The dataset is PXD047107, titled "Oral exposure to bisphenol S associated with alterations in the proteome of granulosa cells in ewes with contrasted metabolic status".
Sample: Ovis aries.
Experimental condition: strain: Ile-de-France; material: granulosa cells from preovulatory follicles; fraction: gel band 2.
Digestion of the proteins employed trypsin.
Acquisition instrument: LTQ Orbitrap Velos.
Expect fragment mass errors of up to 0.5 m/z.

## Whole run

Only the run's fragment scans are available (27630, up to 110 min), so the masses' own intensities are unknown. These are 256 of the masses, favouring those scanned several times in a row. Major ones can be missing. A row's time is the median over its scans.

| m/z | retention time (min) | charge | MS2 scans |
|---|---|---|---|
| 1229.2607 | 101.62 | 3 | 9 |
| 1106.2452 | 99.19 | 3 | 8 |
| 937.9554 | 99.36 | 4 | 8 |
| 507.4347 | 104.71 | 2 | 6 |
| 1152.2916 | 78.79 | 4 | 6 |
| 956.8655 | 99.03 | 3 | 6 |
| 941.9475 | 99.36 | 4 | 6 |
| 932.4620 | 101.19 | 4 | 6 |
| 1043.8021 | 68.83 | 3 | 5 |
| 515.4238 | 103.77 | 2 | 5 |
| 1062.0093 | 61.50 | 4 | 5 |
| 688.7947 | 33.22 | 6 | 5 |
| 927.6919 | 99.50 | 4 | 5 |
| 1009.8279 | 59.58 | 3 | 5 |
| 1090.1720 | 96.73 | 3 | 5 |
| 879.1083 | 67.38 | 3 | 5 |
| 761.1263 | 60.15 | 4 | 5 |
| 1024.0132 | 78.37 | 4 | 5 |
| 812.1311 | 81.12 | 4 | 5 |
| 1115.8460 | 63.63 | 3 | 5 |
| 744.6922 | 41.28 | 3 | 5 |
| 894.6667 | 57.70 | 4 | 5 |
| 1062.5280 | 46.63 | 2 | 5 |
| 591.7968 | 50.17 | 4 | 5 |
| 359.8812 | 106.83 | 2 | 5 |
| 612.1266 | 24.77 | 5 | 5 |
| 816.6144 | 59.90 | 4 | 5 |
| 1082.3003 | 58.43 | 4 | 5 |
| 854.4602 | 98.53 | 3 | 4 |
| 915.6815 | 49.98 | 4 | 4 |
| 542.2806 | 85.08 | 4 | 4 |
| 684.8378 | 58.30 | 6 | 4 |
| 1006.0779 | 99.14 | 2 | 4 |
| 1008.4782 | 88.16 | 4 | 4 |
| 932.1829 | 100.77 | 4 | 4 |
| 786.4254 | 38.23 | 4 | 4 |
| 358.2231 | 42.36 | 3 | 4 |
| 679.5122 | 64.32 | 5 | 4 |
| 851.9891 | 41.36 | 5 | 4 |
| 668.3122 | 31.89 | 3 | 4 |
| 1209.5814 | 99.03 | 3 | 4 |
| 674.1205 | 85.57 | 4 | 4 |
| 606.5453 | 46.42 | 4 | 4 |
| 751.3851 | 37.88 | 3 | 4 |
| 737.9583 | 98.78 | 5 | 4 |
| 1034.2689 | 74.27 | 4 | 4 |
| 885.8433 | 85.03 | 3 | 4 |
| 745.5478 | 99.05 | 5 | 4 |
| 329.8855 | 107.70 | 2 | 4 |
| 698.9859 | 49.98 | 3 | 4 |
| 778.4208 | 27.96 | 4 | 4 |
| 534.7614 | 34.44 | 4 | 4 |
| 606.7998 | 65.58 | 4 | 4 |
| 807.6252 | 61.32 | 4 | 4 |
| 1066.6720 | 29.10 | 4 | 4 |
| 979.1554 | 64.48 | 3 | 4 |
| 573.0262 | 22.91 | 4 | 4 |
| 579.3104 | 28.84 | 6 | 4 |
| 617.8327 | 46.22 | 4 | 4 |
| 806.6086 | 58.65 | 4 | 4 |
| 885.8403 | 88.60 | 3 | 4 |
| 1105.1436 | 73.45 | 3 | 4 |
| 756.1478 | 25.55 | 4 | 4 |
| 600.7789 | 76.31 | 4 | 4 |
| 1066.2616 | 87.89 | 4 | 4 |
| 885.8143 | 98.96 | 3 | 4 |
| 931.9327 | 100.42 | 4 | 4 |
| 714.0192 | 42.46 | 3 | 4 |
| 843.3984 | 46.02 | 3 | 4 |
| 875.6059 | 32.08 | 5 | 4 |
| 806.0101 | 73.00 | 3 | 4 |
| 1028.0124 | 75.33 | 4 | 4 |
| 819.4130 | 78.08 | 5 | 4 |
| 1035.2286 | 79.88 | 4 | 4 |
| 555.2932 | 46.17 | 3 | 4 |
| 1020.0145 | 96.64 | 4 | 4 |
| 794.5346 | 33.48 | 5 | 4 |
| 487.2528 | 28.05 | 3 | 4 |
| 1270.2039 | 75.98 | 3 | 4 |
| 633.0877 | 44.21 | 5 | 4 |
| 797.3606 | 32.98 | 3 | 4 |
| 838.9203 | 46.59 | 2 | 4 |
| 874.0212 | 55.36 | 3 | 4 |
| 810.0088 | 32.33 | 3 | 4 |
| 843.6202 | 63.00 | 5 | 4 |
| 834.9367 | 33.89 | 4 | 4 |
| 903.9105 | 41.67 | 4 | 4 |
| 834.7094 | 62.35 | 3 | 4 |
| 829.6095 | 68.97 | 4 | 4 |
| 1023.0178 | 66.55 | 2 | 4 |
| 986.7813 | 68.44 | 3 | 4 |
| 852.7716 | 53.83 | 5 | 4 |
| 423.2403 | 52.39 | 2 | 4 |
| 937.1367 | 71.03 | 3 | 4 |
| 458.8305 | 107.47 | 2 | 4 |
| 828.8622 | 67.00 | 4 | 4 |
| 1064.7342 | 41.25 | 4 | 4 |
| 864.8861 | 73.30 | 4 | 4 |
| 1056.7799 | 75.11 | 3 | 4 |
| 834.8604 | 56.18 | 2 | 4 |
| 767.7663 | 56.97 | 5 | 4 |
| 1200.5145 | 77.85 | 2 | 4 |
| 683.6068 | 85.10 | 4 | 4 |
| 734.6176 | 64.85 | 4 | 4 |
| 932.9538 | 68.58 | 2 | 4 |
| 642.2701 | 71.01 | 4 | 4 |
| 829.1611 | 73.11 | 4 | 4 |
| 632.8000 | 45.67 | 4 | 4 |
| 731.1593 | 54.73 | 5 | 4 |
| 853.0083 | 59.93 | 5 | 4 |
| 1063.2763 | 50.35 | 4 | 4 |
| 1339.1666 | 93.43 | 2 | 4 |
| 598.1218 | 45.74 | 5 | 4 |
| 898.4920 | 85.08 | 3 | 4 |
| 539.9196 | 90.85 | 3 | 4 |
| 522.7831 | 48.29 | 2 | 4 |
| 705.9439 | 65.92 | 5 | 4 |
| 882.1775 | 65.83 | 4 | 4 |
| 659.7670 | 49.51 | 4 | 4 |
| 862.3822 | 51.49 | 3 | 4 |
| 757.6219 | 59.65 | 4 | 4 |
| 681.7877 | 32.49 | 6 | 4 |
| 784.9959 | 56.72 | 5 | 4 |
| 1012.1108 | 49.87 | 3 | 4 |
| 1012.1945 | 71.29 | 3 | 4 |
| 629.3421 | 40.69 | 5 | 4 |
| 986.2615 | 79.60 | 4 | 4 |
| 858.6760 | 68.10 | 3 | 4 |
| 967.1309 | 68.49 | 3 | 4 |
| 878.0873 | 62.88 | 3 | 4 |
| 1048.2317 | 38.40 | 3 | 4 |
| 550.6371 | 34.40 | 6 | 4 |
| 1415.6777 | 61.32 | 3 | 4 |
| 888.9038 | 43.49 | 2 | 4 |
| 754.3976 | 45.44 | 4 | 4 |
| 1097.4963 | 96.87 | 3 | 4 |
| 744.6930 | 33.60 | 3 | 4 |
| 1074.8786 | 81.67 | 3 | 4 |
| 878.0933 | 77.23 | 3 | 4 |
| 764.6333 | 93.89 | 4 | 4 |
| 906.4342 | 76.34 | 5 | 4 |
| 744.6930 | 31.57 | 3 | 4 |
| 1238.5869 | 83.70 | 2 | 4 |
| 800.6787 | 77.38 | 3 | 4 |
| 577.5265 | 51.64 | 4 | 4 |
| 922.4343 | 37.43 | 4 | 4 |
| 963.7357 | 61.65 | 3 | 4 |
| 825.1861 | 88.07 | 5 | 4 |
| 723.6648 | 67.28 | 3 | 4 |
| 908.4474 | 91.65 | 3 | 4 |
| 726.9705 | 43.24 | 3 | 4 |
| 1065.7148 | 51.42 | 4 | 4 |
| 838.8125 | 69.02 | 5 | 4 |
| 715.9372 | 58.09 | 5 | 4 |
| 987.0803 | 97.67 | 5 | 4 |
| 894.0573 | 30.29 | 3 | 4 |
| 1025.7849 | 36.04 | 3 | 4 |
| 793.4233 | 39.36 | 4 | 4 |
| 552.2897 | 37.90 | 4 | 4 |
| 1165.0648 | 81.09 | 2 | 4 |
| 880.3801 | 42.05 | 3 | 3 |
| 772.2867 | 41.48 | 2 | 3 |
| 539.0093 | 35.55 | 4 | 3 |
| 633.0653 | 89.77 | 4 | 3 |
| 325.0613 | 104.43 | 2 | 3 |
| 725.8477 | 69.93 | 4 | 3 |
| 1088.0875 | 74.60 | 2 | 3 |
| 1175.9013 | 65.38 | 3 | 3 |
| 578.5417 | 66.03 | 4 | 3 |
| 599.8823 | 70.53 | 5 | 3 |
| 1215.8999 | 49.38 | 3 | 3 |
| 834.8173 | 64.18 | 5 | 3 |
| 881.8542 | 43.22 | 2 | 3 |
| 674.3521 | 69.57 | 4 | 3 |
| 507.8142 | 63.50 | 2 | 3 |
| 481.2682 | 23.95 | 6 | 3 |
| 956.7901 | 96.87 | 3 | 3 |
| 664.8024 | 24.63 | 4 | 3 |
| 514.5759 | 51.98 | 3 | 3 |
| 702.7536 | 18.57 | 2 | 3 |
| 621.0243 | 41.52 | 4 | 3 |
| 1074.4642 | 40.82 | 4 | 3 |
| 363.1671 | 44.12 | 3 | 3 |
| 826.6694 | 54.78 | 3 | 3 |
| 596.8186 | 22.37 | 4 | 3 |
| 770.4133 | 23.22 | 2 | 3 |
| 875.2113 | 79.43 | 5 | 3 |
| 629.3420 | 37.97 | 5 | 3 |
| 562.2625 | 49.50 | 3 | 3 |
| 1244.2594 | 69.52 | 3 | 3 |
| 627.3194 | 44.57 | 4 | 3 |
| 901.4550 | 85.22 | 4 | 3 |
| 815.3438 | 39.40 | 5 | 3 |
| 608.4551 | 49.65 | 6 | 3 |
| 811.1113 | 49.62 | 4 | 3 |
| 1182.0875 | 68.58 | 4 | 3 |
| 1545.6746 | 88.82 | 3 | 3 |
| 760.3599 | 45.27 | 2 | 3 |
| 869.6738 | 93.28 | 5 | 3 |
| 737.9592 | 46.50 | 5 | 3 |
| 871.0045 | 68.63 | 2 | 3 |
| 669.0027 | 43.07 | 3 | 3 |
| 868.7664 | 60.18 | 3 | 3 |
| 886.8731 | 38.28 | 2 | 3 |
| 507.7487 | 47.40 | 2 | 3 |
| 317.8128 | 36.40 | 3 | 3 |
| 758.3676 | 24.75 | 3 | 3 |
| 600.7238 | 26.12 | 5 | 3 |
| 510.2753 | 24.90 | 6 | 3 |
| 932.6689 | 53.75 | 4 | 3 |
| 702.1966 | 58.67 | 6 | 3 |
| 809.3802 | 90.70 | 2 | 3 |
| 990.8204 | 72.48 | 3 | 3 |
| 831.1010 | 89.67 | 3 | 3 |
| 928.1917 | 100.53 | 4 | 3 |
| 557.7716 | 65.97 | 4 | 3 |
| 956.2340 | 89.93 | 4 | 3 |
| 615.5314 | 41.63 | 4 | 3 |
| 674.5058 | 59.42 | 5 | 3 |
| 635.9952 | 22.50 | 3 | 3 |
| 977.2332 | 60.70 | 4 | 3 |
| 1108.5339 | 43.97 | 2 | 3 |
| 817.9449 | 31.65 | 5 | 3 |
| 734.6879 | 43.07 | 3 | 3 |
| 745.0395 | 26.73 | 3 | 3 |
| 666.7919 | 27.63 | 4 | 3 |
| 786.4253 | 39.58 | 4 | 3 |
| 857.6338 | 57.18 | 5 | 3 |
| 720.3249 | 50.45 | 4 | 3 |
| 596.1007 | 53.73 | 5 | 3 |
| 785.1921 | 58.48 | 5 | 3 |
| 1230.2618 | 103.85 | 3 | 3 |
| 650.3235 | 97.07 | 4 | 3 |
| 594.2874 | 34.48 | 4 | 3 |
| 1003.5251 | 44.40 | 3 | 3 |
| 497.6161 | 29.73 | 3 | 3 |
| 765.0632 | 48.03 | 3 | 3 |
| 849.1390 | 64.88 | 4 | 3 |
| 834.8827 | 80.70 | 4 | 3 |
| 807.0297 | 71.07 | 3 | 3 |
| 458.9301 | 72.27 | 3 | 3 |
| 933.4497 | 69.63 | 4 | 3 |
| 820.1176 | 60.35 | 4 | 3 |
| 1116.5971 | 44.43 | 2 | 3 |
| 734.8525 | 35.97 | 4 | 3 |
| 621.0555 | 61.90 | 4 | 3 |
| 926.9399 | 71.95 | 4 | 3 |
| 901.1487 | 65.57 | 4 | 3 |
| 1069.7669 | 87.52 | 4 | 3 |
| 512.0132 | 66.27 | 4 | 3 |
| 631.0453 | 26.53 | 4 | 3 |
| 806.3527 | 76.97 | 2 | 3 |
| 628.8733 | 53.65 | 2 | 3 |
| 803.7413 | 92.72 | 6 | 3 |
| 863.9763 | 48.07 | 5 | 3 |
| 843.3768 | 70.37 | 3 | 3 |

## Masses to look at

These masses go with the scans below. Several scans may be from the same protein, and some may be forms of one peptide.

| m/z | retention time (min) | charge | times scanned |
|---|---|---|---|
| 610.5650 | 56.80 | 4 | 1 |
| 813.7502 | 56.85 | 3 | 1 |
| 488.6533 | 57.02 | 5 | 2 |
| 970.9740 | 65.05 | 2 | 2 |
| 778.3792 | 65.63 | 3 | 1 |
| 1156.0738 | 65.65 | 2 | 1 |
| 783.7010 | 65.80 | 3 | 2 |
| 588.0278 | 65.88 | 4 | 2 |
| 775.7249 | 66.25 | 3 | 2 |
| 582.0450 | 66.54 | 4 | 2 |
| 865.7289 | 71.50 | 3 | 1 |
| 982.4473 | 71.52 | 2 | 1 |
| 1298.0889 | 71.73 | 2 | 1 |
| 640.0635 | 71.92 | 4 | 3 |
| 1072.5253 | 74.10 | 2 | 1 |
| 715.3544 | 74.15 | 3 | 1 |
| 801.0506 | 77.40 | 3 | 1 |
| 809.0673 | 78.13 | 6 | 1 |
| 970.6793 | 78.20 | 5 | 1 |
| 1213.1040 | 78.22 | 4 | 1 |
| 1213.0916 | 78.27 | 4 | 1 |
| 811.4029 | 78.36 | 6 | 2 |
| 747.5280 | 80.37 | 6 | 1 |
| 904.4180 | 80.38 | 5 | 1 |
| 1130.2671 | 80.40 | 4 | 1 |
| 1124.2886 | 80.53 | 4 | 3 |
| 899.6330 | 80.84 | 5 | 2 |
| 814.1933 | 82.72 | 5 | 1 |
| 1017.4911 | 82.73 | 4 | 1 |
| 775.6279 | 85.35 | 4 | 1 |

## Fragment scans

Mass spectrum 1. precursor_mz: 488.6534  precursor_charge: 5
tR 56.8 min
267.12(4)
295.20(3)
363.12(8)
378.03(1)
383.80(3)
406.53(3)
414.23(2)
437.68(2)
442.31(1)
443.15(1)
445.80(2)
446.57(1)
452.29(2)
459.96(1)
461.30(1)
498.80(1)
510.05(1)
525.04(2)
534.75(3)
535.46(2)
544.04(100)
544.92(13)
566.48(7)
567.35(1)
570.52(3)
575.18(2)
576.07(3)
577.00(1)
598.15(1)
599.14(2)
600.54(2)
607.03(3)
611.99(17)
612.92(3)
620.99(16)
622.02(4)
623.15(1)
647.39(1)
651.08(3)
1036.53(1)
Peaks accounted for: 544.04 [y9++], 611.99 [b10-H2O++], 620.99 [b10++], 267.12 [a2], 651.08 [y11++], 295.20 [b2], 570.52 [b9++], 600.54 [y10++]
Possible identities:
1. FFTFHADIC[Carbamidomethyl]TLPDTEKQIKK: high
Source protein: Albumin (ALB, P14639)

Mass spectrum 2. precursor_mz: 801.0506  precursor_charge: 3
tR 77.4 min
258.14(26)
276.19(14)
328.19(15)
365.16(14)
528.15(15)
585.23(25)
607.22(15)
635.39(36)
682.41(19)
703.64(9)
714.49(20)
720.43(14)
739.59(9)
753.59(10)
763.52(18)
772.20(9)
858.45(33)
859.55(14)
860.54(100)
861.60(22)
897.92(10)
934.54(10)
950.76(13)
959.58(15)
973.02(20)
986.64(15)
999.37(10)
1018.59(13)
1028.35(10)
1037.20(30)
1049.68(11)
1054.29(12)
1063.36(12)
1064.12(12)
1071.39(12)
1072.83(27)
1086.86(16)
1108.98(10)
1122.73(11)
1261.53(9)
Peaks accounted for: 860.54 [y7], 635.39 [y5], 1072.83 [y18++], 258.14 [b2], 861.60 [y7 M+1], 763.52 [y6], 959.58 [y8], 607.22 [b5], 276.19 [y2], 720.43 [b6], 1122.73 [y9], 934.54 [b8], 897.92 [y15++], 999.37 [y17++]
Possible identities:
1. PC[Carbamidomethyl]FSDLTLDETYVPKPFDEK: very high
Source protein: Albumin (ALB, P14639)

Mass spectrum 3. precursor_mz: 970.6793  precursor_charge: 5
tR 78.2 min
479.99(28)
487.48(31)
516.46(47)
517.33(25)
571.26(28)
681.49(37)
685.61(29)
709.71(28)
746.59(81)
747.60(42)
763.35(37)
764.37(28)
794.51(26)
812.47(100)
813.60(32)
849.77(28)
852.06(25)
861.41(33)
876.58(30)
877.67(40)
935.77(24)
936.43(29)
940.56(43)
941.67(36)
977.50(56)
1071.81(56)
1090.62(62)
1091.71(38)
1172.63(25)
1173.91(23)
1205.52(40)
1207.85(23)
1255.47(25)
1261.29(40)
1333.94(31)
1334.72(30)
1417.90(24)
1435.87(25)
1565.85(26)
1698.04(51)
Peaks accounted for: 746.59 [y6], 1090.62 [b9], 977.50 [b8], 1071.81 [y9], 1698.04 [b14], 516.46 [y4], 747.60 [y6 M+1], 1261.29 [b21-H2O++], 1205.52 [b10], 1091.71 [b9 M+1], 763.35 [b6], 861.41 [y7], 876.58 [b7], 849.77 [b14++], 479.99 [y8++], 1435.87 [b12], 1172.63 [y10]
Possible identities:
1. RPC[Carbamidomethyl]FSDLTLDETYVPKPFDEKFFTFHADIC[Carbamidomethyl]TLPDTEKQIK: high
Source protein: Albumin (ALB, P14639)

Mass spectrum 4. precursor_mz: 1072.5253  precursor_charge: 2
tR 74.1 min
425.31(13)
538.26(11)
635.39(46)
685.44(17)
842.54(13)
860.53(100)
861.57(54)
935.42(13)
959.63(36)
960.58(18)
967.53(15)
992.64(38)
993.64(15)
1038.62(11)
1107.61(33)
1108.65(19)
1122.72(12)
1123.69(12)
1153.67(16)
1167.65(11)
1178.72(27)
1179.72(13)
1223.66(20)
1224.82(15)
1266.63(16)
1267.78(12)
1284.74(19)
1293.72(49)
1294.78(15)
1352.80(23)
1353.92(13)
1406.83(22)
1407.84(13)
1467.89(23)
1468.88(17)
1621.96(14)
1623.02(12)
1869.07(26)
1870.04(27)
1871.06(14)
Against scan 2, this peptide measures about 257.09 Da lighter. Shared peaks include that scan's y5, y7, y8 and y9.
Peaks accounted for: 860.53 [y7], 861.57 [y7 M+1], 635.39 [y5], 959.63 [y8], 1870.04 [b16 M+1], 1869.07 [b16], 1352.80 [y11], 1467.89 [y12], 1223.66 [y10], 1284.74 [b11], 960.58 [y8 M+1], 1468.88 [y12 M+1], 1266.63 [b11-H2O], 1224.82 [y10 M+1], 842.54 [y7-H2O], 1353.92 [y11 M+1], 1122.72 [y9], 1267.78 [b11-H2O M+1], 538.26 [y4], 1167.65 [b10-H2O]
Possible identities:
1. FSDLTLDETYVPKPFDEK: very high
Source protein: Albumin (ALB, P14639)

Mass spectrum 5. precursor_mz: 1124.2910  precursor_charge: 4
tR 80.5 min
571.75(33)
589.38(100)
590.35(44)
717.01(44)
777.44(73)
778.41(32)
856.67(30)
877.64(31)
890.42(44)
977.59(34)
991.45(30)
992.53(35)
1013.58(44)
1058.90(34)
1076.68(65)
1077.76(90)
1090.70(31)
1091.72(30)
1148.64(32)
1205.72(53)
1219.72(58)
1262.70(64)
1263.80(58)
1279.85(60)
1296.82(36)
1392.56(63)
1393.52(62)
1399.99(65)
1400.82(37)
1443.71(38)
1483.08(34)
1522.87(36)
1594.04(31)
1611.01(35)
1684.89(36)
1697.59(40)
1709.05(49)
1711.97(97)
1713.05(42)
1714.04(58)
Peaks accounted for: 589.38 [y5], 1711.97 [b14], 777.44 [b6], 1076.68 [y9], 1262.70 [y11], 1392.56 [y23++], 1279.85 [y21++], 1219.72 [b10], 1263.80 [y11 M+1], 590.35 [y5 M+1], 1713.05 [b14 M+1], 1148.64 [b19++], 778.41 [b6 M+1], 856.67 [b14++], 991.45 [b8]
Possible identities:
1. R[Methyl]PC[Carbamidomethyl]FSDLTLDETYVPKPFDEKFFTFHADIC[Carbamidomethyl]TLPDTEK: very low
2. RPC[Carbamidomethyl]FSD[Methyl]LTLDETYVPKPFDEKFFTFHADIC[Carbamidomethyl]TLPDTEK: very low
Source protein: Albumin (ALB, P14639), if the peptide is right

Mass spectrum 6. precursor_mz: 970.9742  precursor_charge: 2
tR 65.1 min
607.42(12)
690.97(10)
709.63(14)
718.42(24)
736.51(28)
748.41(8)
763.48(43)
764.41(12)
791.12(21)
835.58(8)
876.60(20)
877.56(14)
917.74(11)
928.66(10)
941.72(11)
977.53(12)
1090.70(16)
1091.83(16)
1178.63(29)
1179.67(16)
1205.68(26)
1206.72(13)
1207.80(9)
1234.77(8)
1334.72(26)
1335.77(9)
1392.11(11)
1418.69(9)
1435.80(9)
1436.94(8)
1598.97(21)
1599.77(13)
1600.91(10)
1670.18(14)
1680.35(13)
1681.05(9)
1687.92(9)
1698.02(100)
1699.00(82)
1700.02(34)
Relative to scan 3, this peptide measures about 2908.43 Da lighter. Recurring here: scan 3's b6, b7, b8, b9, b10, b12 and b14.
Peaks accounted for: 1698.02 [b14], 1699.00 [b14 M+1], 763.48 [b6], 1178.63 [y10], 736.51 [y6], 1334.72 [b11], 1205.68 [b10], 718.42 [b12++ or y6-H2O], 1598.97 [b13], 876.60 [b7], 1179.67 [y10 M+1], 1090.70 [b9], 877.56 [b7 M+1], 1206.72 [b10 M+1], 764.41 [b6 M+1], 607.42 [y5], 977.53 [b8], 690.97 [y12++], 1418.69 [b12-NH3], 1687.92 [y14], 1335.77 [b11 M+1], 1435.80 [b12], 835.58 [y14-H2O++], 1436.94 [b12 M+1]
Possible identities:
1. RPC[Carbamidomethyl]FSDLTLDETYVPK: very high
Source protein: Albumin (ALB, P14639)

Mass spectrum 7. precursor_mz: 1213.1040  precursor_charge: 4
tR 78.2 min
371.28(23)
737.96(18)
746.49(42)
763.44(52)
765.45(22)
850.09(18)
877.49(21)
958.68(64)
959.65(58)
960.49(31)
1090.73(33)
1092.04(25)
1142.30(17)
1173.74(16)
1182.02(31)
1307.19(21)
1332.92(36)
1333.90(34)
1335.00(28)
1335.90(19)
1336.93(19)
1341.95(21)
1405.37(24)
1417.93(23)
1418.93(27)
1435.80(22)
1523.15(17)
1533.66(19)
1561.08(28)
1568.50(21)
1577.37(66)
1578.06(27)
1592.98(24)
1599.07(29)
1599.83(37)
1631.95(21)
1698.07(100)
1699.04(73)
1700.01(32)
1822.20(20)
The same neutral mass as scan 3, at another charge and at about the same time. Shared peaks include that scan's b6, b9, b12, b14 and y6.
Peaks accounted for: 1698.07 [b14], 1699.04 [b14 M+1], 958.68 [y8], 763.44 [b6], 746.49 [y6], 1332.92 [y11], 1333.90 [y11 M+1], 1090.73 [b9], 1599.07 [b13], 1561.08 [y13], 1418.93 [b12-NH3], 1435.80 [b12], 1631.95 [y14]
Possible identities:
1. RPC[Carbamidomethyl]FSDLTLDETYVPKPFDEKFFTFHADIC[Carbamidomethyl]TLPDTEKQIK: high
Source protein: Albumin (ALB, P14639)

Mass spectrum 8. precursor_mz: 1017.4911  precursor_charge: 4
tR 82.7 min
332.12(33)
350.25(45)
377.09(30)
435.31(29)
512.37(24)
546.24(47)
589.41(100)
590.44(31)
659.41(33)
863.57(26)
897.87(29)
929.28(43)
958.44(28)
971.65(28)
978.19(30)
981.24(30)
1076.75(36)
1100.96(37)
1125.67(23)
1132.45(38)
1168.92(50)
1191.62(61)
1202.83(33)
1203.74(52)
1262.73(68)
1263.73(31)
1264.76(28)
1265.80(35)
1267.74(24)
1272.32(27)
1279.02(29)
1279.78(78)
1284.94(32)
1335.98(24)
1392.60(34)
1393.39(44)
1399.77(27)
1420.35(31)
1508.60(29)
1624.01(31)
Peaks accounted for: 589.41 [y5], 1279.78 [y21++], 1262.73 [y11], 1191.62 [y10], 1168.92 [y29+++], 350.25 [b3], 1076.75 [y9], 1392.60 [y23++], 659.41 [b6-H2O], 1263.73 [y11 M+1], 1624.01 [b27-H2O++], 590.44 [y5 M+1], 897.87 [y15++], 435.31 [a4], 971.65 [y16++], 1399.77 [y12]
Possible identities:
1. FSDLTLDETYVPKPFDEKFFTFHADIC[Carbamidomethyl]TLPDTEK: high
Source protein: Albumin (ALB, P14639)

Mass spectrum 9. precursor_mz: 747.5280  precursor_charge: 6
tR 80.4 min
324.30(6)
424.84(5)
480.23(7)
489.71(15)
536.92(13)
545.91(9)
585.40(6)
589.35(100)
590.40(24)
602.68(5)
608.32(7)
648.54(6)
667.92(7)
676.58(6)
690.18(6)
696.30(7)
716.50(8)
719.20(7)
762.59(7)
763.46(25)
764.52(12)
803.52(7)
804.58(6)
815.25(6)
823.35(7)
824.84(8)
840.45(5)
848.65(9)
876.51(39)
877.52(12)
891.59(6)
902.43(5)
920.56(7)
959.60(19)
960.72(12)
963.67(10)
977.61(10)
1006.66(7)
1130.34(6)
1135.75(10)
Compared with scan 3, the neutral mass is about 369.24 Da lighter. The peaks in common include that scan's b6, b7 and b8. Shifted by that mass: scan 3's y10 to 803.52 (y7 here).
Peaks accounted for: 589.35 [y5], 876.51 [b7], 763.46 [b6], 590.40 [y5 M+1], 959.60 [b8-H2O], 489.71 [b8++], 536.92 [b9-H2O++], 877.52 [b7 M+1], 960.72 [b8-H2O M+1], 764.52 [b6 M+1], 1135.75 [b28+++], 977.61 [b8], 963.67 [y8], 545.91 [b9++], 824.84 [y14++], 667.92 [b11++], 803.52 [y7], 648.54 [b5]
Possible identities:
1. RPC[Carbamidomethyl]FSDLTLDETYVPKPFDEKFFTFHADIC[Carbamidomethyl]TLPDTEK: high
Source protein: Albumin (ALB, P14639)

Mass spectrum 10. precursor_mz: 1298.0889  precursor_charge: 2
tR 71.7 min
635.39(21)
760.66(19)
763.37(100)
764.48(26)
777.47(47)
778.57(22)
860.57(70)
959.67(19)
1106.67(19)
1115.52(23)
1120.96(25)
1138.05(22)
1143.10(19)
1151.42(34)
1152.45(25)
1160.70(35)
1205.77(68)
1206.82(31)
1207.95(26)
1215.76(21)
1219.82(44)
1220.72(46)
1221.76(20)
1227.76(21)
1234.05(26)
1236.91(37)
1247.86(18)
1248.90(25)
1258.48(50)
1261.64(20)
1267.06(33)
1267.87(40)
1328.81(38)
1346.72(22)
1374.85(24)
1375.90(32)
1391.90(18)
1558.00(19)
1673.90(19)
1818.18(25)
Peaks accounted for: 763.37 [y6 or b6], 860.57 [y7], 1205.77 [b10], 1160.70 [b19++], 1206.82 [b10 M+1], 635.39 [y5], 959.67 [y8]
Possible identities:
1. RPC[Carbamidomethyl]FSDLTLDETYVPKPFDEK and a calcium ion in place of two protons (+37.947 Da), position not fixed by the fragments: low
Source protein: Albumin (ALB, P14639), if the peptide is right

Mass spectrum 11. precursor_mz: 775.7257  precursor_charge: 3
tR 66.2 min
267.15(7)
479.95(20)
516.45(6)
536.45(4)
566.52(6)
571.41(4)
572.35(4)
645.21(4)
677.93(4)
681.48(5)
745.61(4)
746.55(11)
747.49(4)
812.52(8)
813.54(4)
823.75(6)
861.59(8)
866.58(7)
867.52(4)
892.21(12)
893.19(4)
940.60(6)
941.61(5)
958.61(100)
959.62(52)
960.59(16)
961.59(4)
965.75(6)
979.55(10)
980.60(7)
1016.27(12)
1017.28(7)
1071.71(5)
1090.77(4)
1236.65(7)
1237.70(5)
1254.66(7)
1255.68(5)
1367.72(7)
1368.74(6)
Relative to scan 3, this peptide measures about 2524.20 Da lighter. The peaks in common include that scan's y4, y6, y7, y8++ and y9.
Peaks accounted for: 958.61 [y8], 959.62 [y8 M+1], 479.95 [y8++], 892.21 [y15++], 1016.27 [y17++], 746.55 [y6], 979.55 [b8], 861.59 [y7], 267.15 [a2], 866.58 [b7], 1254.66 [b10], 1367.72 [b11], 980.60 [b8 M+1], 1236.65 [b10-H2O], 940.60 [y8-H2O], 1368.74 [b11 M+1], 823.75 [y14++], 965.75 [y16++], 516.45 [y4], 1071.71 [y9], 1237.70 [b10-H2O M+1], 1255.68 [b10 M+1], 747.49 [y6 M+1], 536.45 [y9++], 867.52 [b7 M+1]
Possible identities:
1. FFTFHADIC[Propionamide]TLPDTEKQIK: moderate
Source protein: Albumin (ALB, P14639), if the peptide is right

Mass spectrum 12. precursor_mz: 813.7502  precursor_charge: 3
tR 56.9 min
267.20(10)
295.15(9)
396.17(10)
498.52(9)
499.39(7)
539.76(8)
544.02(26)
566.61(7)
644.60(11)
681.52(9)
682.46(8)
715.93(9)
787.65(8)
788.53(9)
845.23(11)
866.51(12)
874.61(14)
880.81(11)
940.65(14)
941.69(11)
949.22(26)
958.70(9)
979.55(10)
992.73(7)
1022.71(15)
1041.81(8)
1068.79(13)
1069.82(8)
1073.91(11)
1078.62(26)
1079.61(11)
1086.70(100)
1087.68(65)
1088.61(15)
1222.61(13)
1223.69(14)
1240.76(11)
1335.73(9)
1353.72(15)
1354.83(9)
Peaks accounted for: 1086.70 [y9], 1087.68 [y9 M+1], 949.22 [y16++], 544.02 [y9++], 1022.71 [y17++], 1353.72 [b11], 874.61 [y7], 1222.61 [b10-H2O], 866.51 [b7], 1240.76 [b10], 880.81 [y15++], 644.60 [y5], 845.23 [y14++], 396.17 [b3], 267.20 [a2], 979.55 [b8], 1335.73 [b11-H2O], 295.15 [b2], 1354.83 [b11 M+1], 715.93 [y18+++], 787.65 [y13++]
Possible identities:
1. FFTFHADIC[Carbamidomethyl]TLPDTEKQIKK: very high
Source protein: Albumin (ALB, P14639)

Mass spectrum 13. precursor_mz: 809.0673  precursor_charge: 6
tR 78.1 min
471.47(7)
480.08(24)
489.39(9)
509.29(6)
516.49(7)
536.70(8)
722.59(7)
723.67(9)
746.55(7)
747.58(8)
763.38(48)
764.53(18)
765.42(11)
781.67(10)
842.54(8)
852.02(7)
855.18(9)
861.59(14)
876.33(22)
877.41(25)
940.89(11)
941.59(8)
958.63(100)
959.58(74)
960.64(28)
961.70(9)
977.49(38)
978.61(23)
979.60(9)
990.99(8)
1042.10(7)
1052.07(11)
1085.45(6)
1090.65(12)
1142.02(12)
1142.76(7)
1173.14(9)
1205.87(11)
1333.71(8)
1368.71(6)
The same neutral mass as scan 3, in a different charge state and at about the same time. Shared peaks include scan 3's b6, b8, b9, y4, y6, y7 and y8++.
Peaks accounted for: 958.63 [y8], 959.58 [y8 M+1], 763.38 [b6], 977.49 [b8], 480.08 [y8++], 978.61 [b8 M+1], 764.53 [b6 M+1], 861.59 [y7], 1090.65 [b9], 489.39 [b8++], 723.67 [y12++], 536.70 [y9++], 941.59 [y8-NH3], 746.55 [y6], 516.49 [y4], 1368.71 [b34+++]
Possible identities:
1. RPC[Carbamidomethyl]FSDLTLDETYVPKPFDEKFFTFHADIC[Carbamidomethyl]TLPDTEKQIK: high
Source protein: Albumin (ALB, P14639)

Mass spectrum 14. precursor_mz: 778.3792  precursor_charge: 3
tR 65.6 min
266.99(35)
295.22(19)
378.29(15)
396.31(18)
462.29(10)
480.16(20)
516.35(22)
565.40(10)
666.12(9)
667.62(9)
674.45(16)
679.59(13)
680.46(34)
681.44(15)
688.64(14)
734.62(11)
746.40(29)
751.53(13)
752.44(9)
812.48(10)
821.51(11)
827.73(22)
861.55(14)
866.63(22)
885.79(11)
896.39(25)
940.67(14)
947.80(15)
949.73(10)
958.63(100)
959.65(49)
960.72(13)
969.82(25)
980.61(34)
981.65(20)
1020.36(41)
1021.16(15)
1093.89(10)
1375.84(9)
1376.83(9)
Peaks accounted for: no assignments
Possible identities: not identified

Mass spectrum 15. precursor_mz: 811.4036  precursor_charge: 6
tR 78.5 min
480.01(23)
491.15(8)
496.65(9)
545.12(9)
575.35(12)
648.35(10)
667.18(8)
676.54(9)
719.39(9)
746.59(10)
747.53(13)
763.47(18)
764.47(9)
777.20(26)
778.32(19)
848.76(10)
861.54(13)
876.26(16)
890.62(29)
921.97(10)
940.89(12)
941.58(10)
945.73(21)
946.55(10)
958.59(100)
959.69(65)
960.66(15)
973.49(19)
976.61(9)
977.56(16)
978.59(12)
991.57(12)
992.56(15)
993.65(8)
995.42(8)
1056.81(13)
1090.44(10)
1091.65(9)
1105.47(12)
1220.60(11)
Peaks accounted for: 958.59 [y8], 959.69 [y8 M+1], 890.62 [b7], 480.01 [y8++], 973.49 [b8-H2O], 861.54 [y7], 991.57 [b8], 575.35 [b4], 746.59 [y6], 941.58 [y8-NH3], 667.18 [y11++]
Possible identities:
1. RPC[Propionamide]FSDLTLDETYVPKPFDEKFFTFHADIC[Carbamidomethyl]TLPDTEKQIK: very low
Source protein: Albumin (ALB, P14639), if the peptide is right

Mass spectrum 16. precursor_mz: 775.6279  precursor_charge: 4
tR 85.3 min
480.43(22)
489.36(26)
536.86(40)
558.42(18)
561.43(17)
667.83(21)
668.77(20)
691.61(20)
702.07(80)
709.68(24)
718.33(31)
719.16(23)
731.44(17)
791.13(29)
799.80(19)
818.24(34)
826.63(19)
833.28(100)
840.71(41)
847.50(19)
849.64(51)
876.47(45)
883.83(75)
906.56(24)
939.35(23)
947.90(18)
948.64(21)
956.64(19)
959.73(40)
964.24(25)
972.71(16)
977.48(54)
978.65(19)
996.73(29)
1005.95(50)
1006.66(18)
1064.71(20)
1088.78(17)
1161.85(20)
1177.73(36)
Relative to scan 9, the neutral mass is about 1380.64 Da lighter. Shared peaks include that scan's b7, b8, b8++ and b11++.
Peaks accounted for: 833.28 [y13++], 702.07 [y11++], 883.83 [y14++], 977.48 [b8], 849.64 [b14++], 1005.95 [y16++], 876.47 [b7], 1177.73 [y9], 818.24 [y6 or y20+++], 718.33 [b12++], 996.73 [y16-H2O++], 791.13 [b13-H2O++], 489.36 [b8++], 667.83 [b11++], 799.80 [b13++], 978.65 [b8 M+1], 847.50 [y21+++ or b21+++], 947.90 [y15++], 561.43 [y4 or b4]
Possible identities:
1. RPC[Carbamidomethyl]FSDLTLDETYVPKPFDEKFFTF: very high
Source protein: Albumin (ALB, P14639)

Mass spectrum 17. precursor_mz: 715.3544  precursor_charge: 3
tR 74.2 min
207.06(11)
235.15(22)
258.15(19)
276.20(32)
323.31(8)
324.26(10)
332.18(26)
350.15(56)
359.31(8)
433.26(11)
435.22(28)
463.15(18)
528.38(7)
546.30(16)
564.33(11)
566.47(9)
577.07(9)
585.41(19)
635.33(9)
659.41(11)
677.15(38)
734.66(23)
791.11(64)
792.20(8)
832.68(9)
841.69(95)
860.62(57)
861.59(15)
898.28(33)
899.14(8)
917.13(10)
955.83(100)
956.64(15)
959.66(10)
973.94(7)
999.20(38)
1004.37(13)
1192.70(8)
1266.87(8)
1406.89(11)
Same neutral mass as scan 4, at another charge and at about the same time. Recurring here: that scan's y5, y7 and y8.
Peaks accounted for: 955.83 [y16++], 841.69 [y14++], 791.11 [y13++], 860.62 [y7], 350.15 [b3], 677.15 [y11++], 999.20 [y17++], 898.28 [y15++], 276.20 [y2], 435.22 [a4], 332.18 [b3-H2O], 734.66 [y12++], 235.15 [b2], 258.15 [y2-H2O], 463.15 [b4], 546.30 [b5-H2O], 861.59 [y7 M+1], 659.41 [b6-H2O], 207.06 [a2], 564.33 [b5], 959.66 [y8], 635.33 [y5], 832.68 [y14-H2O++]
Possible identities:
1. FSDLTLDETYVPKPFDEK: very high
Source protein: Albumin (ALB, P14639)

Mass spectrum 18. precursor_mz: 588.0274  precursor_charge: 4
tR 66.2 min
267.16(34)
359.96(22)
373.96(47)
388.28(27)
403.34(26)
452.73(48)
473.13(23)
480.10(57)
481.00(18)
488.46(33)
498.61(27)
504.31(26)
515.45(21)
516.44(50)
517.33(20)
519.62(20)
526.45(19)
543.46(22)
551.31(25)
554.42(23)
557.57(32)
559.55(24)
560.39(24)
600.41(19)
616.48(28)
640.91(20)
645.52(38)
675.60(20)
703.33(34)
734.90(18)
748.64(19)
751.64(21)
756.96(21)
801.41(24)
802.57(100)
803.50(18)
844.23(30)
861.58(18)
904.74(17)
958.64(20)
Compared with scan 3, the neutral mass is about 2500.28 Da lighter. The peaks in common include that scan's y4, y7 and y8++.
Peaks accounted for: 802.57 [b13++], 480.10 [y8++], 516.44 [y4], 452.73 [b7++], 373.96 [y6++], 645.52 [y5], 267.16 [a2], 557.57 [y14+++], 388.28 [y3], 543.46 [b4], 751.64 [b6], 958.64 [y8], 517.33 [y4 M+1], 734.90 [y18+++], 861.58 [y7]
Possible identities:
1. FFTFHADIC[Carbamidomethyl]TLPDTEKQIK + a calcium ion in place of two protons (+37.947 Da) (site open): high
Source protein: Albumin (ALB, P14639)

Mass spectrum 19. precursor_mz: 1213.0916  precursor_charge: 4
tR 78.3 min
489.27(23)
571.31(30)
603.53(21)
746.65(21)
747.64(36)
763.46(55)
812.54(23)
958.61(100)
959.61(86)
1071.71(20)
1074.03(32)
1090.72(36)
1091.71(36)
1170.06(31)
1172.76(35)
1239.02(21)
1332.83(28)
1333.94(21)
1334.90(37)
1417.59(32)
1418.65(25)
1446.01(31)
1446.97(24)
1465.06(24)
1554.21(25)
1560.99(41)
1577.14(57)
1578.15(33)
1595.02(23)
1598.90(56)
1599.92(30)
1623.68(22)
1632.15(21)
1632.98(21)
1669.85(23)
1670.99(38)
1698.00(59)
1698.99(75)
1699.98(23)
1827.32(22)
The same neutral mass as scan 3, in a different charge state and at about the same time. Shared peaks include scan 3's b6, b9, b14, y6, y9 and y10.
Peaks accounted for: 958.61 [y8], 1698.00 [b14], 1577.14 [y26++], 1598.90 [b13], 763.46 [b6], 1560.99 [y13], 1334.90 [b11 or b22-H2O++], 1090.72 [b9], 1172.76 [y10], 1417.59 [b23++], 1446.01 [y12], 1599.92 [b13 M+1], 1332.83 [y11], 1446.97 [y12 M+1], 489.27 [b8++], 1333.94 [y11 M+1], 1632.98 [y14 M+1], 603.53 [b10++], 1632.15 [y14], 746.65 [y6], 1071.71 [y9]
Possible identities:
1. RPC[Carbamidomethyl]FSDLTLDETYVPKPFDEKFFTFHADIC[Carbamidomethyl]TLPDTEKQIK: high
Source protein: Albumin (ALB, P14639)

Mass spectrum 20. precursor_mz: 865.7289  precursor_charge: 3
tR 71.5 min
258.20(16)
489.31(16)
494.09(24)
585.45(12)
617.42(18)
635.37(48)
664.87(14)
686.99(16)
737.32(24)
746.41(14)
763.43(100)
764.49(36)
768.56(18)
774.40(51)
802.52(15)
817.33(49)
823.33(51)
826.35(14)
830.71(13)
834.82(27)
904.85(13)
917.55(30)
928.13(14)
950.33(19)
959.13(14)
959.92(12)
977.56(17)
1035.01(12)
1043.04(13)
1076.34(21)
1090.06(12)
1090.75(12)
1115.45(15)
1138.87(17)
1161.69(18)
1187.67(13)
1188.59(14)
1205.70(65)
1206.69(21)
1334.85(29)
Peaks accounted for: 763.43 [b6 or y6], 1205.70 [b10], 774.40 [b19+++], 817.33 [b20+++], 635.37 [y5], 737.32 [b12++], 1206.69 [b10 M+1], 617.42 [y5-H2O], 977.56 [b8], 489.31 [b8++], 258.20 [y2-H2O], 746.41 [b6-NH3 or y6-NH3], 1188.59 [b10-NH3], 1187.67 [b10-H2O], 1090.75 [b9]
Possible identities:
1. RPC[Carbamidomethyl]FSDLTLDETYVPKPFDEK, carrying a calcium ion in place of two protons (+37.947 Da) at an undetermined site: low
Source protein: Albumin (ALB, P14639), if the peptide is right

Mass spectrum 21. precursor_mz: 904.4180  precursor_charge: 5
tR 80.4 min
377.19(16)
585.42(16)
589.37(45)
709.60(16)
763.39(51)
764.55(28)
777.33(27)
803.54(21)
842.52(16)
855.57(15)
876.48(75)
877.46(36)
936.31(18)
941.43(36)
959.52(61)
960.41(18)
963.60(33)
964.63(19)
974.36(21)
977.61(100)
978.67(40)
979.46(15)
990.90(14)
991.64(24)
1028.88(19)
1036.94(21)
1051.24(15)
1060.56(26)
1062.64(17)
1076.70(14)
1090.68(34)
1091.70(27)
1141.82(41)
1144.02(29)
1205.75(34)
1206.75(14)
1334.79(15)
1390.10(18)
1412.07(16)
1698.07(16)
Peaks accounted for: 977.61 [b8], 876.48 [b7], 959.52 [b8-H2O], 763.39 [b6], 589.37 [y5], 1141.82 [b19++], 978.67 [b8 M+1], 877.46 [b7 M+1], 941.43 [y23+++], 1090.68 [b9], 1205.75 [b10], 963.60 [y8], 764.55 [b6 M+1], 1091.70 [b9 M+1], 974.36 [y24+++], 803.54 [y7], 964.63 [y8 M+1], 1028.88 [y25+++], 960.41 [b8-H2O M+1], 1062.64 [a9 or y26+++], 709.60 [b12-H2O++], 377.19 [y3], 1334.79 [b11 or b22-H2O++], 1206.75 [b10 M+1], 1076.70 [y9]
Possible identities:
1. RPC[Carbamidomethyl]FSDLTLDETYVPKPFDEKFFTFHADIC[Carbamidomethyl]TLPDTEK, carrying a calcium ion in place of two protons (+37.947 Da) at an undetermined site: low
Source protein: Albumin (ALB, P14639), if the peptide is right

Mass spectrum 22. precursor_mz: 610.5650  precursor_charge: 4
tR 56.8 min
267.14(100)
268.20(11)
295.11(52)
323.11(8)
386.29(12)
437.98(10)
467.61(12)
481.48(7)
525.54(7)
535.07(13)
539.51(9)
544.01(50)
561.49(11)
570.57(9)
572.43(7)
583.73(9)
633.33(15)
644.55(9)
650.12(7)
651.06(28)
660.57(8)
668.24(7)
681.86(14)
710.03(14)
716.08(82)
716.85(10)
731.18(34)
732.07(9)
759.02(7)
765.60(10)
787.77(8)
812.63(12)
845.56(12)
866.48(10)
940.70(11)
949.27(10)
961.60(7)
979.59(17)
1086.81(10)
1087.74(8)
The same neutral mass as scan 1, at another charge and at about the same time. The peaks in common include that scan's b2, b9++, y9++ and y11++.
Peaks accounted for: 267.14 [a2], 716.08 [y18+++], 295.11 [b2], 544.01 [y9++], 731.18 [y12++], 651.06 [y11++], 979.59 [b8], 633.33 [y16+++], 866.48 [b7], 949.27 [y16++], 1086.81 [y9], 437.98 [y7++], 570.57 [b9++], 644.55 [y5], 1087.74 [y9 M+1], 787.77 [y13++], 323.11 [y5++], 961.60 [b8-H2O]
Possible identities:
1. FFTFHADIC[Carbamidomethyl]TLPDTEKQIKK: high
Source protein: Albumin (ALB, P14639)

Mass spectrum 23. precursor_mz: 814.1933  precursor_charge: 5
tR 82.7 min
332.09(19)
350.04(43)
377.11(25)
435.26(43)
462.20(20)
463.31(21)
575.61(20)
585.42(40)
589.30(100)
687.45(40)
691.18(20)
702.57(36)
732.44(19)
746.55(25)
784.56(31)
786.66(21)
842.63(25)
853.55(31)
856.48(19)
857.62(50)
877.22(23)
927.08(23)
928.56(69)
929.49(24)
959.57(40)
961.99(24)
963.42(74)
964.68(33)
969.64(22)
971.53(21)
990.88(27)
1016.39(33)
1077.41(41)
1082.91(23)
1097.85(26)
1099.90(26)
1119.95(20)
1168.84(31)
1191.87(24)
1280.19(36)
Same neutral mass as scan 8, in a different charge state and at about the same time. Shared peaks include scan 8's b3, y5, y16++ and y29+++.
Peaks accounted for: 589.30 [y5], 963.42 [y8], 928.56 [y23+++], 350.04 [b3], 959.57 [b24+++], 702.57 [y6], 853.55 [y21+++], 1168.84 [y29+++], 990.88 [b17-H2O++ or b17-NH3++], 1099.90 [y18++], 377.11 [y3], 463.31 [b4], 971.53 [y16++], 332.09 [b3-H2O]
Possible identities:
1. FSDLTLDETYVPKPFDEKFFTFHADIC[Carbamidomethyl]TLPDTEK: high
Source protein: Albumin (ALB, P14639)

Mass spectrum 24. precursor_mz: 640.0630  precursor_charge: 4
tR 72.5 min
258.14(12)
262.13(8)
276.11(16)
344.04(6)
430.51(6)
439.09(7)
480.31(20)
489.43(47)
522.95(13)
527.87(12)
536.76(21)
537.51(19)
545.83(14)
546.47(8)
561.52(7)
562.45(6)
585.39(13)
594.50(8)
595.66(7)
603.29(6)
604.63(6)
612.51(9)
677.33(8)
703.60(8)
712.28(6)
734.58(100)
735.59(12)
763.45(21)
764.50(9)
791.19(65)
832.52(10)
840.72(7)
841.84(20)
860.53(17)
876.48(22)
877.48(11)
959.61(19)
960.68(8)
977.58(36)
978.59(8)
Relative to scan 2, this peptide measures about 156.09 Da heavier. Shared peaks include that scan's y2, y6, y7 and y8. Shifted by that mass: scan 2's b6 to 876.48 (b7 here).
Peaks accounted for: 734.58 [y12++], 791.19 [y13++], 489.43 [b8++], 977.58 [b8], 876.48 [b7], 763.45 [y6], 841.84 [y14++], 480.31 [y8++ or b8-H2O++], 959.61 [y8], 860.53 [y7], 276.11 [y2], 545.83 [b9++], 258.14 [y2-H2O], 527.87 [y13+++], 877.48 [b7 M+1], 832.52 [y14-H2O++], 612.51 [y10++], 764.50 [y6 M+1], 677.33 [y11++], 594.50 [b10-H2O++], 978.59 [b8 M+1], 960.68 [y8 M+1]
Possible identities:
1. RPC[Carbamidomethyl]FSDLTLDETYVPKPFDEK: very high
Source protein: Albumin (ALB, P14639)

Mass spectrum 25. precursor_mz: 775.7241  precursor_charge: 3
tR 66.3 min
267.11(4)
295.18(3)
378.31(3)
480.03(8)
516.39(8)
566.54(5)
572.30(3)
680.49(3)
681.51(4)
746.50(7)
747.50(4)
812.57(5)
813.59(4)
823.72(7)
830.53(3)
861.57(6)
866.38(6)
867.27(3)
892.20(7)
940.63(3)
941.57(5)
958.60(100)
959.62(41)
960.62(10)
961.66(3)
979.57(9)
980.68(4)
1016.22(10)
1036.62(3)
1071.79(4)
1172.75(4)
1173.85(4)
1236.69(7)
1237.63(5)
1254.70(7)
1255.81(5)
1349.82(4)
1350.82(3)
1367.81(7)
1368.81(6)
Against scan 18, the neutral mass is about 23.93 Da lighter. Shared peaks include that scan's y4, y7, y8 and y8++.
Peaks accounted for: 958.60 [y8], 959.62 [y8 M+1], 1016.22 [y17++], 979.57 [b8], 480.03 [y8++], 516.39 [y4], 746.50 [y6], 892.20 [y15++], 1236.69 [b10-H2O], 1254.70 [b10], 1367.81 [b11], 823.72 [y14++], 861.57 [y7], 1368.81 [b11 M+1], 866.38 [b7], 1255.81 [b10 M+1], 1237.63 [b10-H2O M+1], 941.57 [y8-NH3], 1172.75 [y10], 1349.82 [b11-H2O], 1071.79 [y9], 980.68 [b8 M+1], 747.50 [y6 M+1], 680.49 [b5], 1350.82 [b11-H2O M+1], 867.27 [b7 M+1], 295.18 [b2], 378.31 [b3-H2O], 940.63 [y8-H2O]
Possible identities:
1. FFTFHADIC[Propionamide]TLPDTEKQIK: high
Source protein: Albumin (ALB, P14639)

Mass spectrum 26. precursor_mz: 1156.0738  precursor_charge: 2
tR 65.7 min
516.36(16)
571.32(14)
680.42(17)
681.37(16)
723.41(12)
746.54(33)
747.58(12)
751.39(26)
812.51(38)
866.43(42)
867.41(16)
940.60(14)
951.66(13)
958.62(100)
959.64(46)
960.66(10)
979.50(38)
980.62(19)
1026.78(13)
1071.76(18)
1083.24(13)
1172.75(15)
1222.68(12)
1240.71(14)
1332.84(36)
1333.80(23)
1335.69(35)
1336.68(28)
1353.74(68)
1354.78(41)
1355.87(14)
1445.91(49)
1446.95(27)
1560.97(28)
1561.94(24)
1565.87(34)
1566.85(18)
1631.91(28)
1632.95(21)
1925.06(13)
Compared with scan 25, the neutral mass is about 14.02 Da lighter. Recurring here: scan 25's b5, b7, b8, y4, y6, y8, y9 and y10. Moved by the same mass: that scan's b10 to 1240.71, b11 to 1353.74.
Peaks accounted for: 958.62 [y8], 1353.74 [b11], 1445.91 [y12], 959.64 [y8 M+1], 866.43 [b7], 1354.78 [b11 M+1], 979.50 [b8], 1332.84 [y11], 1335.69 [b11-H2O], 1565.87 [b13], 746.54 [y6], 1631.91 [y14], 1336.68 [b11-H2O M+1], 1560.97 [y13], 1446.95 [y12 M+1], 751.39 [b6], 1561.94 [y13 M+1], 1333.80 [y11 M+1], 1632.95 [y14 M+1], 980.62 [b8 M+1], 1566.85 [b13 M+1], 1071.76 [y9], 680.42 [b5], 867.41 [b7 M+1], 516.36 [y4], 1172.75 [y10], 940.60 [y8-H2O], 1240.71 [b10], 951.66 [a8], 1026.78 [b17++], 723.41 [a6], 1222.68 [b10-H2O], 747.58 [y6 M+1]
Possible identities:
1. FFTFHADIC[Carbamidomethyl]TLPDTEKQIK: very high
Source protein: Albumin (ALB, P14639)

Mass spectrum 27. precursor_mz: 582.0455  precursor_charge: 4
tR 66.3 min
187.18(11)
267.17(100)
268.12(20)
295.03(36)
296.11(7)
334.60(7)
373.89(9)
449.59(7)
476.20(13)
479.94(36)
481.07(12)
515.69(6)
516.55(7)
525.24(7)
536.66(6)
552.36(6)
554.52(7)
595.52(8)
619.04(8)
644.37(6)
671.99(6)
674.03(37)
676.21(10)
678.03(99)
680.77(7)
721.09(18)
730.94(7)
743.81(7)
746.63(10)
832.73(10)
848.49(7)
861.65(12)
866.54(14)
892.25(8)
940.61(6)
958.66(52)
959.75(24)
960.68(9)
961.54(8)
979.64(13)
Same neutral mass as scan 25, in a different charge state and at about the same time. Recurring here: that scan's b7, b8, y4, y6, y7, y8, y8++ and y15++.
Peaks accounted for: 267.17 [a2], 678.03 [y17+++], 958.66 [y8], 674.03 [y11++], 479.94 [y8++], 959.75 [y8 M+1], 866.54 [b7], 979.64 [b8], 861.65 [y7], 746.63 [y6], 373.89 [y6++], 892.25 [y15++], 619.04 [b10-H2O++], 516.55 [y4], 848.49 [b7-H2O], 940.61 [y8-H2O], 536.66 [y9++]
Possible identities:
1. FFTFHADIC[Propionamide]TLPDTEKQIK: moderate
Source protein: Albumin (ALB, P14639), if the peptide is right

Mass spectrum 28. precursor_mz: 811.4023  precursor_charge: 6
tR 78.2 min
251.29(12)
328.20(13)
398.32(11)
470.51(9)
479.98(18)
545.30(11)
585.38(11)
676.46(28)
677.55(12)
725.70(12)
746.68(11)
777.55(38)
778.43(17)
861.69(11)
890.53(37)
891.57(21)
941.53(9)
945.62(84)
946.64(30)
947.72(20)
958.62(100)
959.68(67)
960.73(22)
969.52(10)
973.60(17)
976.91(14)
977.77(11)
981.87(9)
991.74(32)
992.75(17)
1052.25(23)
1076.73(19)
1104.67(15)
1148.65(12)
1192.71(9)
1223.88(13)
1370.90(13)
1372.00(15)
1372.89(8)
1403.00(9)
Peaks accounted for: no assignments
Possible identities: unassigned

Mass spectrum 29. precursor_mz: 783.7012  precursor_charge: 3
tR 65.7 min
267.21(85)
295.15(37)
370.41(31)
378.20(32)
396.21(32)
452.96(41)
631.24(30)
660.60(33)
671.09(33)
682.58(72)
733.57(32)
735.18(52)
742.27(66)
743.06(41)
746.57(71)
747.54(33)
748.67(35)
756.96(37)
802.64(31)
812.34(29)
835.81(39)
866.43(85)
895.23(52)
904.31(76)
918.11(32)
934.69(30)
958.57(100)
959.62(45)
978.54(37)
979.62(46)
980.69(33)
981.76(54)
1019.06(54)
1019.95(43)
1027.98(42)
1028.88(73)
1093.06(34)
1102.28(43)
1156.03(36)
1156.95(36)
Peaks accounted for: no assignments
Possible identities: unassigned

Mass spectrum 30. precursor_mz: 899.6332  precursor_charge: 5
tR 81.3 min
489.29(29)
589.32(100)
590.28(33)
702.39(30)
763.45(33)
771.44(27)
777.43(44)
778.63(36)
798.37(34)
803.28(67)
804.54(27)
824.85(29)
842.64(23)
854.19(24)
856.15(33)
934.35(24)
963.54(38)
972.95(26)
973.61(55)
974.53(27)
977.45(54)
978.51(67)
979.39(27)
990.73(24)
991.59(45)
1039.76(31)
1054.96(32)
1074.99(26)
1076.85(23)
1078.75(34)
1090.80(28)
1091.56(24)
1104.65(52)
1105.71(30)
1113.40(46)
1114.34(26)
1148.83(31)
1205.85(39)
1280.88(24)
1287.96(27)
Peaks accounted for: no assignments
Possible identities: no confident match

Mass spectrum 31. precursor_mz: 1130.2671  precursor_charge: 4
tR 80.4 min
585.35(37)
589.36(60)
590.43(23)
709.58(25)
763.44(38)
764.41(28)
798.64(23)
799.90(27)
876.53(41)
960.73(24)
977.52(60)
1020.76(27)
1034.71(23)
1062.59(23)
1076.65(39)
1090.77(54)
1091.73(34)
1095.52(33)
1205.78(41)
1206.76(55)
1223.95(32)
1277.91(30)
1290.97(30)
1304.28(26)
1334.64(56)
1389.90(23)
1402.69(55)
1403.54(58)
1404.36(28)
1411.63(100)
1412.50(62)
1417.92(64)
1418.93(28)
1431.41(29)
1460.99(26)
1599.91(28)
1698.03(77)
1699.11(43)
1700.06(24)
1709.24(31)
Peaks accounted for: 1411.63 [y23++], 1698.03 [b14], 589.36 [y5], 977.52 [b8], 1334.64 [b11], 1090.77 [b9], 1699.11 [b14 M+1], 1205.78 [b10], 876.53 [b7], 1076.65 [y9], 763.44 [b6], 1091.73 [b9 M+1], 799.90 [b13++], 1460.99 [y24++], 709.58 [b12-H2O++], 1062.59 [y26+++ or a9], 590.43 [y5 M+1]
Possible identities:
1. RPC[Carbamidomethyl]FSDLTLDETYVPKPFDEKFFTFHADIC[Carbamidomethyl]TLPDTEK plus a calcium ion in place of two protons (+37.947 Da), site not determined: low
Source protein: Albumin (ALB, P14639), if the peptide is right

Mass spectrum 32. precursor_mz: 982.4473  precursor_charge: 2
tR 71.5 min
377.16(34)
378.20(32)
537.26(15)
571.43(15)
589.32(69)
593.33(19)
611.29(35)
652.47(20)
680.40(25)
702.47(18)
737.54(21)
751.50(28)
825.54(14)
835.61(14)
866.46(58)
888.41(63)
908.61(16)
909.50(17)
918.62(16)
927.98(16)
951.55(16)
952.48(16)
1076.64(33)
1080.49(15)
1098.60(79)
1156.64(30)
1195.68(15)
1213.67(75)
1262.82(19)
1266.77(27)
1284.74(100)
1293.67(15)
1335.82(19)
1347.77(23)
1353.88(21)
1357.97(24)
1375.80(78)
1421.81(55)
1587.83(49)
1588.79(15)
Relative to scan 26, the neutral mass is about 347.25 Da lighter. The peaks in common include scan 26's b5 and b6. Moved by the same mass: that scan's y13 to 1213.67 (y10 here), y14 to 1284.74 (y11 here).
Peaks accounted for: 1284.74 [y11], 1375.80 [b11], 1213.67 [y10], 589.32 [y5], 888.41 [b7], 1421.81 [y12], 1587.83 [b13], 377.16 [y3], 1076.64 [y9], 751.50 [b6], 1266.77 [y11-H2O], 680.40 [b5], 1347.77 [a11], 652.47 [a5], 702.47 [y6], 1588.79 [b13 M+1], 1195.68 [y10-H2O], 571.43 [y5-H2O], 835.61 [y14++]
Possible identities:
1. FFTFHADIC[Carbamidomethyl]TLPDTEK with a sodium ion in place of a proton (+21.982 Da); the site is not settled: high
Source protein: Albumin (ALB, P14639)

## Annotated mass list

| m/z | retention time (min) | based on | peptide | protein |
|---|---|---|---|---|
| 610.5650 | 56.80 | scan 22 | FFTFHADIC[Carbamidomethyl]TLPDTEKQIKK | ALB |
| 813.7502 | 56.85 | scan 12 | FFTFHADIC[Carbamidomethyl]TLPDTEKQIKK | ALB |
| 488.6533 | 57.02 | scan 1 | FFTFHADIC[Carbamidomethyl]TLPDTEKQIKK | ALB |
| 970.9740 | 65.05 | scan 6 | RPC[Carbamidomethyl]FSDLTLDETYVPK | ALB |
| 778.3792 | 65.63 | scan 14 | not assigned | - |
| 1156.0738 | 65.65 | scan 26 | FFTFHADIC[Carbamidomethyl]TLPDTEKQIK | ALB |
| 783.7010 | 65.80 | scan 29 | not assigned | - |
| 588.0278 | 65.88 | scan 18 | FFTFHADIC[Carbamidomethyl]TLPDTEKQIK plus a calcium ion in place of two protons (+37.947 Da), site not determined | ALB |
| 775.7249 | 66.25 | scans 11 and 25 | FFTFHADIC[Propionamide]TLPDTEKQIK | ALB |
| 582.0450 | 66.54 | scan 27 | FFTFHADIC[Propionamide]TLPDTEKQIK (uncertain) | ALB, if the peptide is right |
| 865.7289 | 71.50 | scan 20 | RPC[Carbamidomethyl]FSDLTLDETYVPKPFDEK + a calcium ion in place of two protons (+37.947 Da) (site open) (only a guess) | ALB, if the peptide is right |
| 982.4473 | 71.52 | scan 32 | FFTFHADIC[Carbamidomethyl]TLPDTEK and a sodium ion in place of a proton (+21.982 Da), position not fixed by the fragments | ALB |
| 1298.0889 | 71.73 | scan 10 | RPC[Carbamidomethyl]FSDLTLDETYVPKPFDEK with a calcium ion in place of two protons (+37.947 Da); the site is not settled (only a guess) | ALB, if the peptide is right |
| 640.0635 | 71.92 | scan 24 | RPC[Carbamidomethyl]FSDLTLDETYVPKPFDEK | ALB |
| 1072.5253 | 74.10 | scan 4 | FSDLTLDETYVPKPFDEK | ALB |
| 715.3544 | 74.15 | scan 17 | FSDLTLDETYVPKPFDEK | ALB |
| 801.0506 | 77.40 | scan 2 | PC[Carbamidomethyl]FSDLTLDETYVPKPFDEK | ALB |
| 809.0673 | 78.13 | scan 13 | RPC[Carbamidomethyl]FSDLTLDETYVPKPFDEKFFTFHADIC[Carbamidomethyl]TLPDTEKQIK | ALB |
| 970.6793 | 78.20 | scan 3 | RPC[Carbamidomethyl]FSDLTLDETYVPKPFDEKFFTFHADIC[Carbamidomethyl]TLPDTEKQIK | ALB |
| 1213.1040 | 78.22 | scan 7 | RPC[Carbamidomethyl]FSDLTLDETYVPKPFDEKFFTFHADIC[Carbamidomethyl]TLPDTEKQIK | ALB |
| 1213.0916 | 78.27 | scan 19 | RPC[Carbamidomethyl]FSDLTLDETYVPKPFDEKFFTFHADIC[Carbamidomethyl]TLPDTEKQIK | ALB |
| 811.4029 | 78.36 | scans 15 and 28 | RPC[Propionamide]FSDLTLDETYVPKPFDEKFFTFHADIC[Carbamidomethyl]TLPDTEKQIK (only a guess) | ALB, if the peptide is right |
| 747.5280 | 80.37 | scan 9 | RPC[Carbamidomethyl]FSDLTLDETYVPKPFDEKFFTFHADIC[Carbamidomethyl]TLPDTEK | ALB |
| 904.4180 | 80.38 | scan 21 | RPC[Carbamidomethyl]FSDLTLDETYVPKPFDEKFFTFHADIC[Carbamidomethyl]TLPDTEK and a calcium ion in place of two protons (+37.947 Da), position not fixed by the fragments (only a guess) | ALB, if the peptide is right |
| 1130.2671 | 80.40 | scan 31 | RPC[Carbamidomethyl]FSDLTLDETYVPKPFDEKFFTFHADIC[Carbamidomethyl]TLPDTEK and a calcium ion in place of two protons (+37.947 Da), position not fixed by the fragments (only a guess) | ALB, if the peptide is right |
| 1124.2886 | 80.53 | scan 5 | R[Methyl]PC[Carbamidomethyl]FSDLTLDETYVPKPFDEKFFTFHADIC[Carbamidomethyl]TLPDTEK (only a guess) | ALB, if the peptide is right |
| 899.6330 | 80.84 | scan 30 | not assigned | - |
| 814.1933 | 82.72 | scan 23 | FSDLTLDETYVPKPFDEKFFTFHADIC[Carbamidomethyl]TLPDTEK | ALB |
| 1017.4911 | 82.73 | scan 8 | FSDLTLDETYVPKPFDEKFFTFHADIC[Carbamidomethyl]TLPDTEK | ALB |
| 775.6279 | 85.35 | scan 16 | RPC[Carbamidomethyl]FSDLTLDETYVPKPFDEKFFTF | ALB |

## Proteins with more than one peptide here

- Scans 1, 2, 3, 4, 6, 7, 8, 9, 12, 13, 16, 17, 18, 19, 22, 23, 24, 25, 26 and 32: 11 peptides of Albumin (ALB, P14639). These scans cover residues 508-548 of its 607 residues. Scans 5, 10, 11, 15, 20, 21, 27 and 31 may belong here too.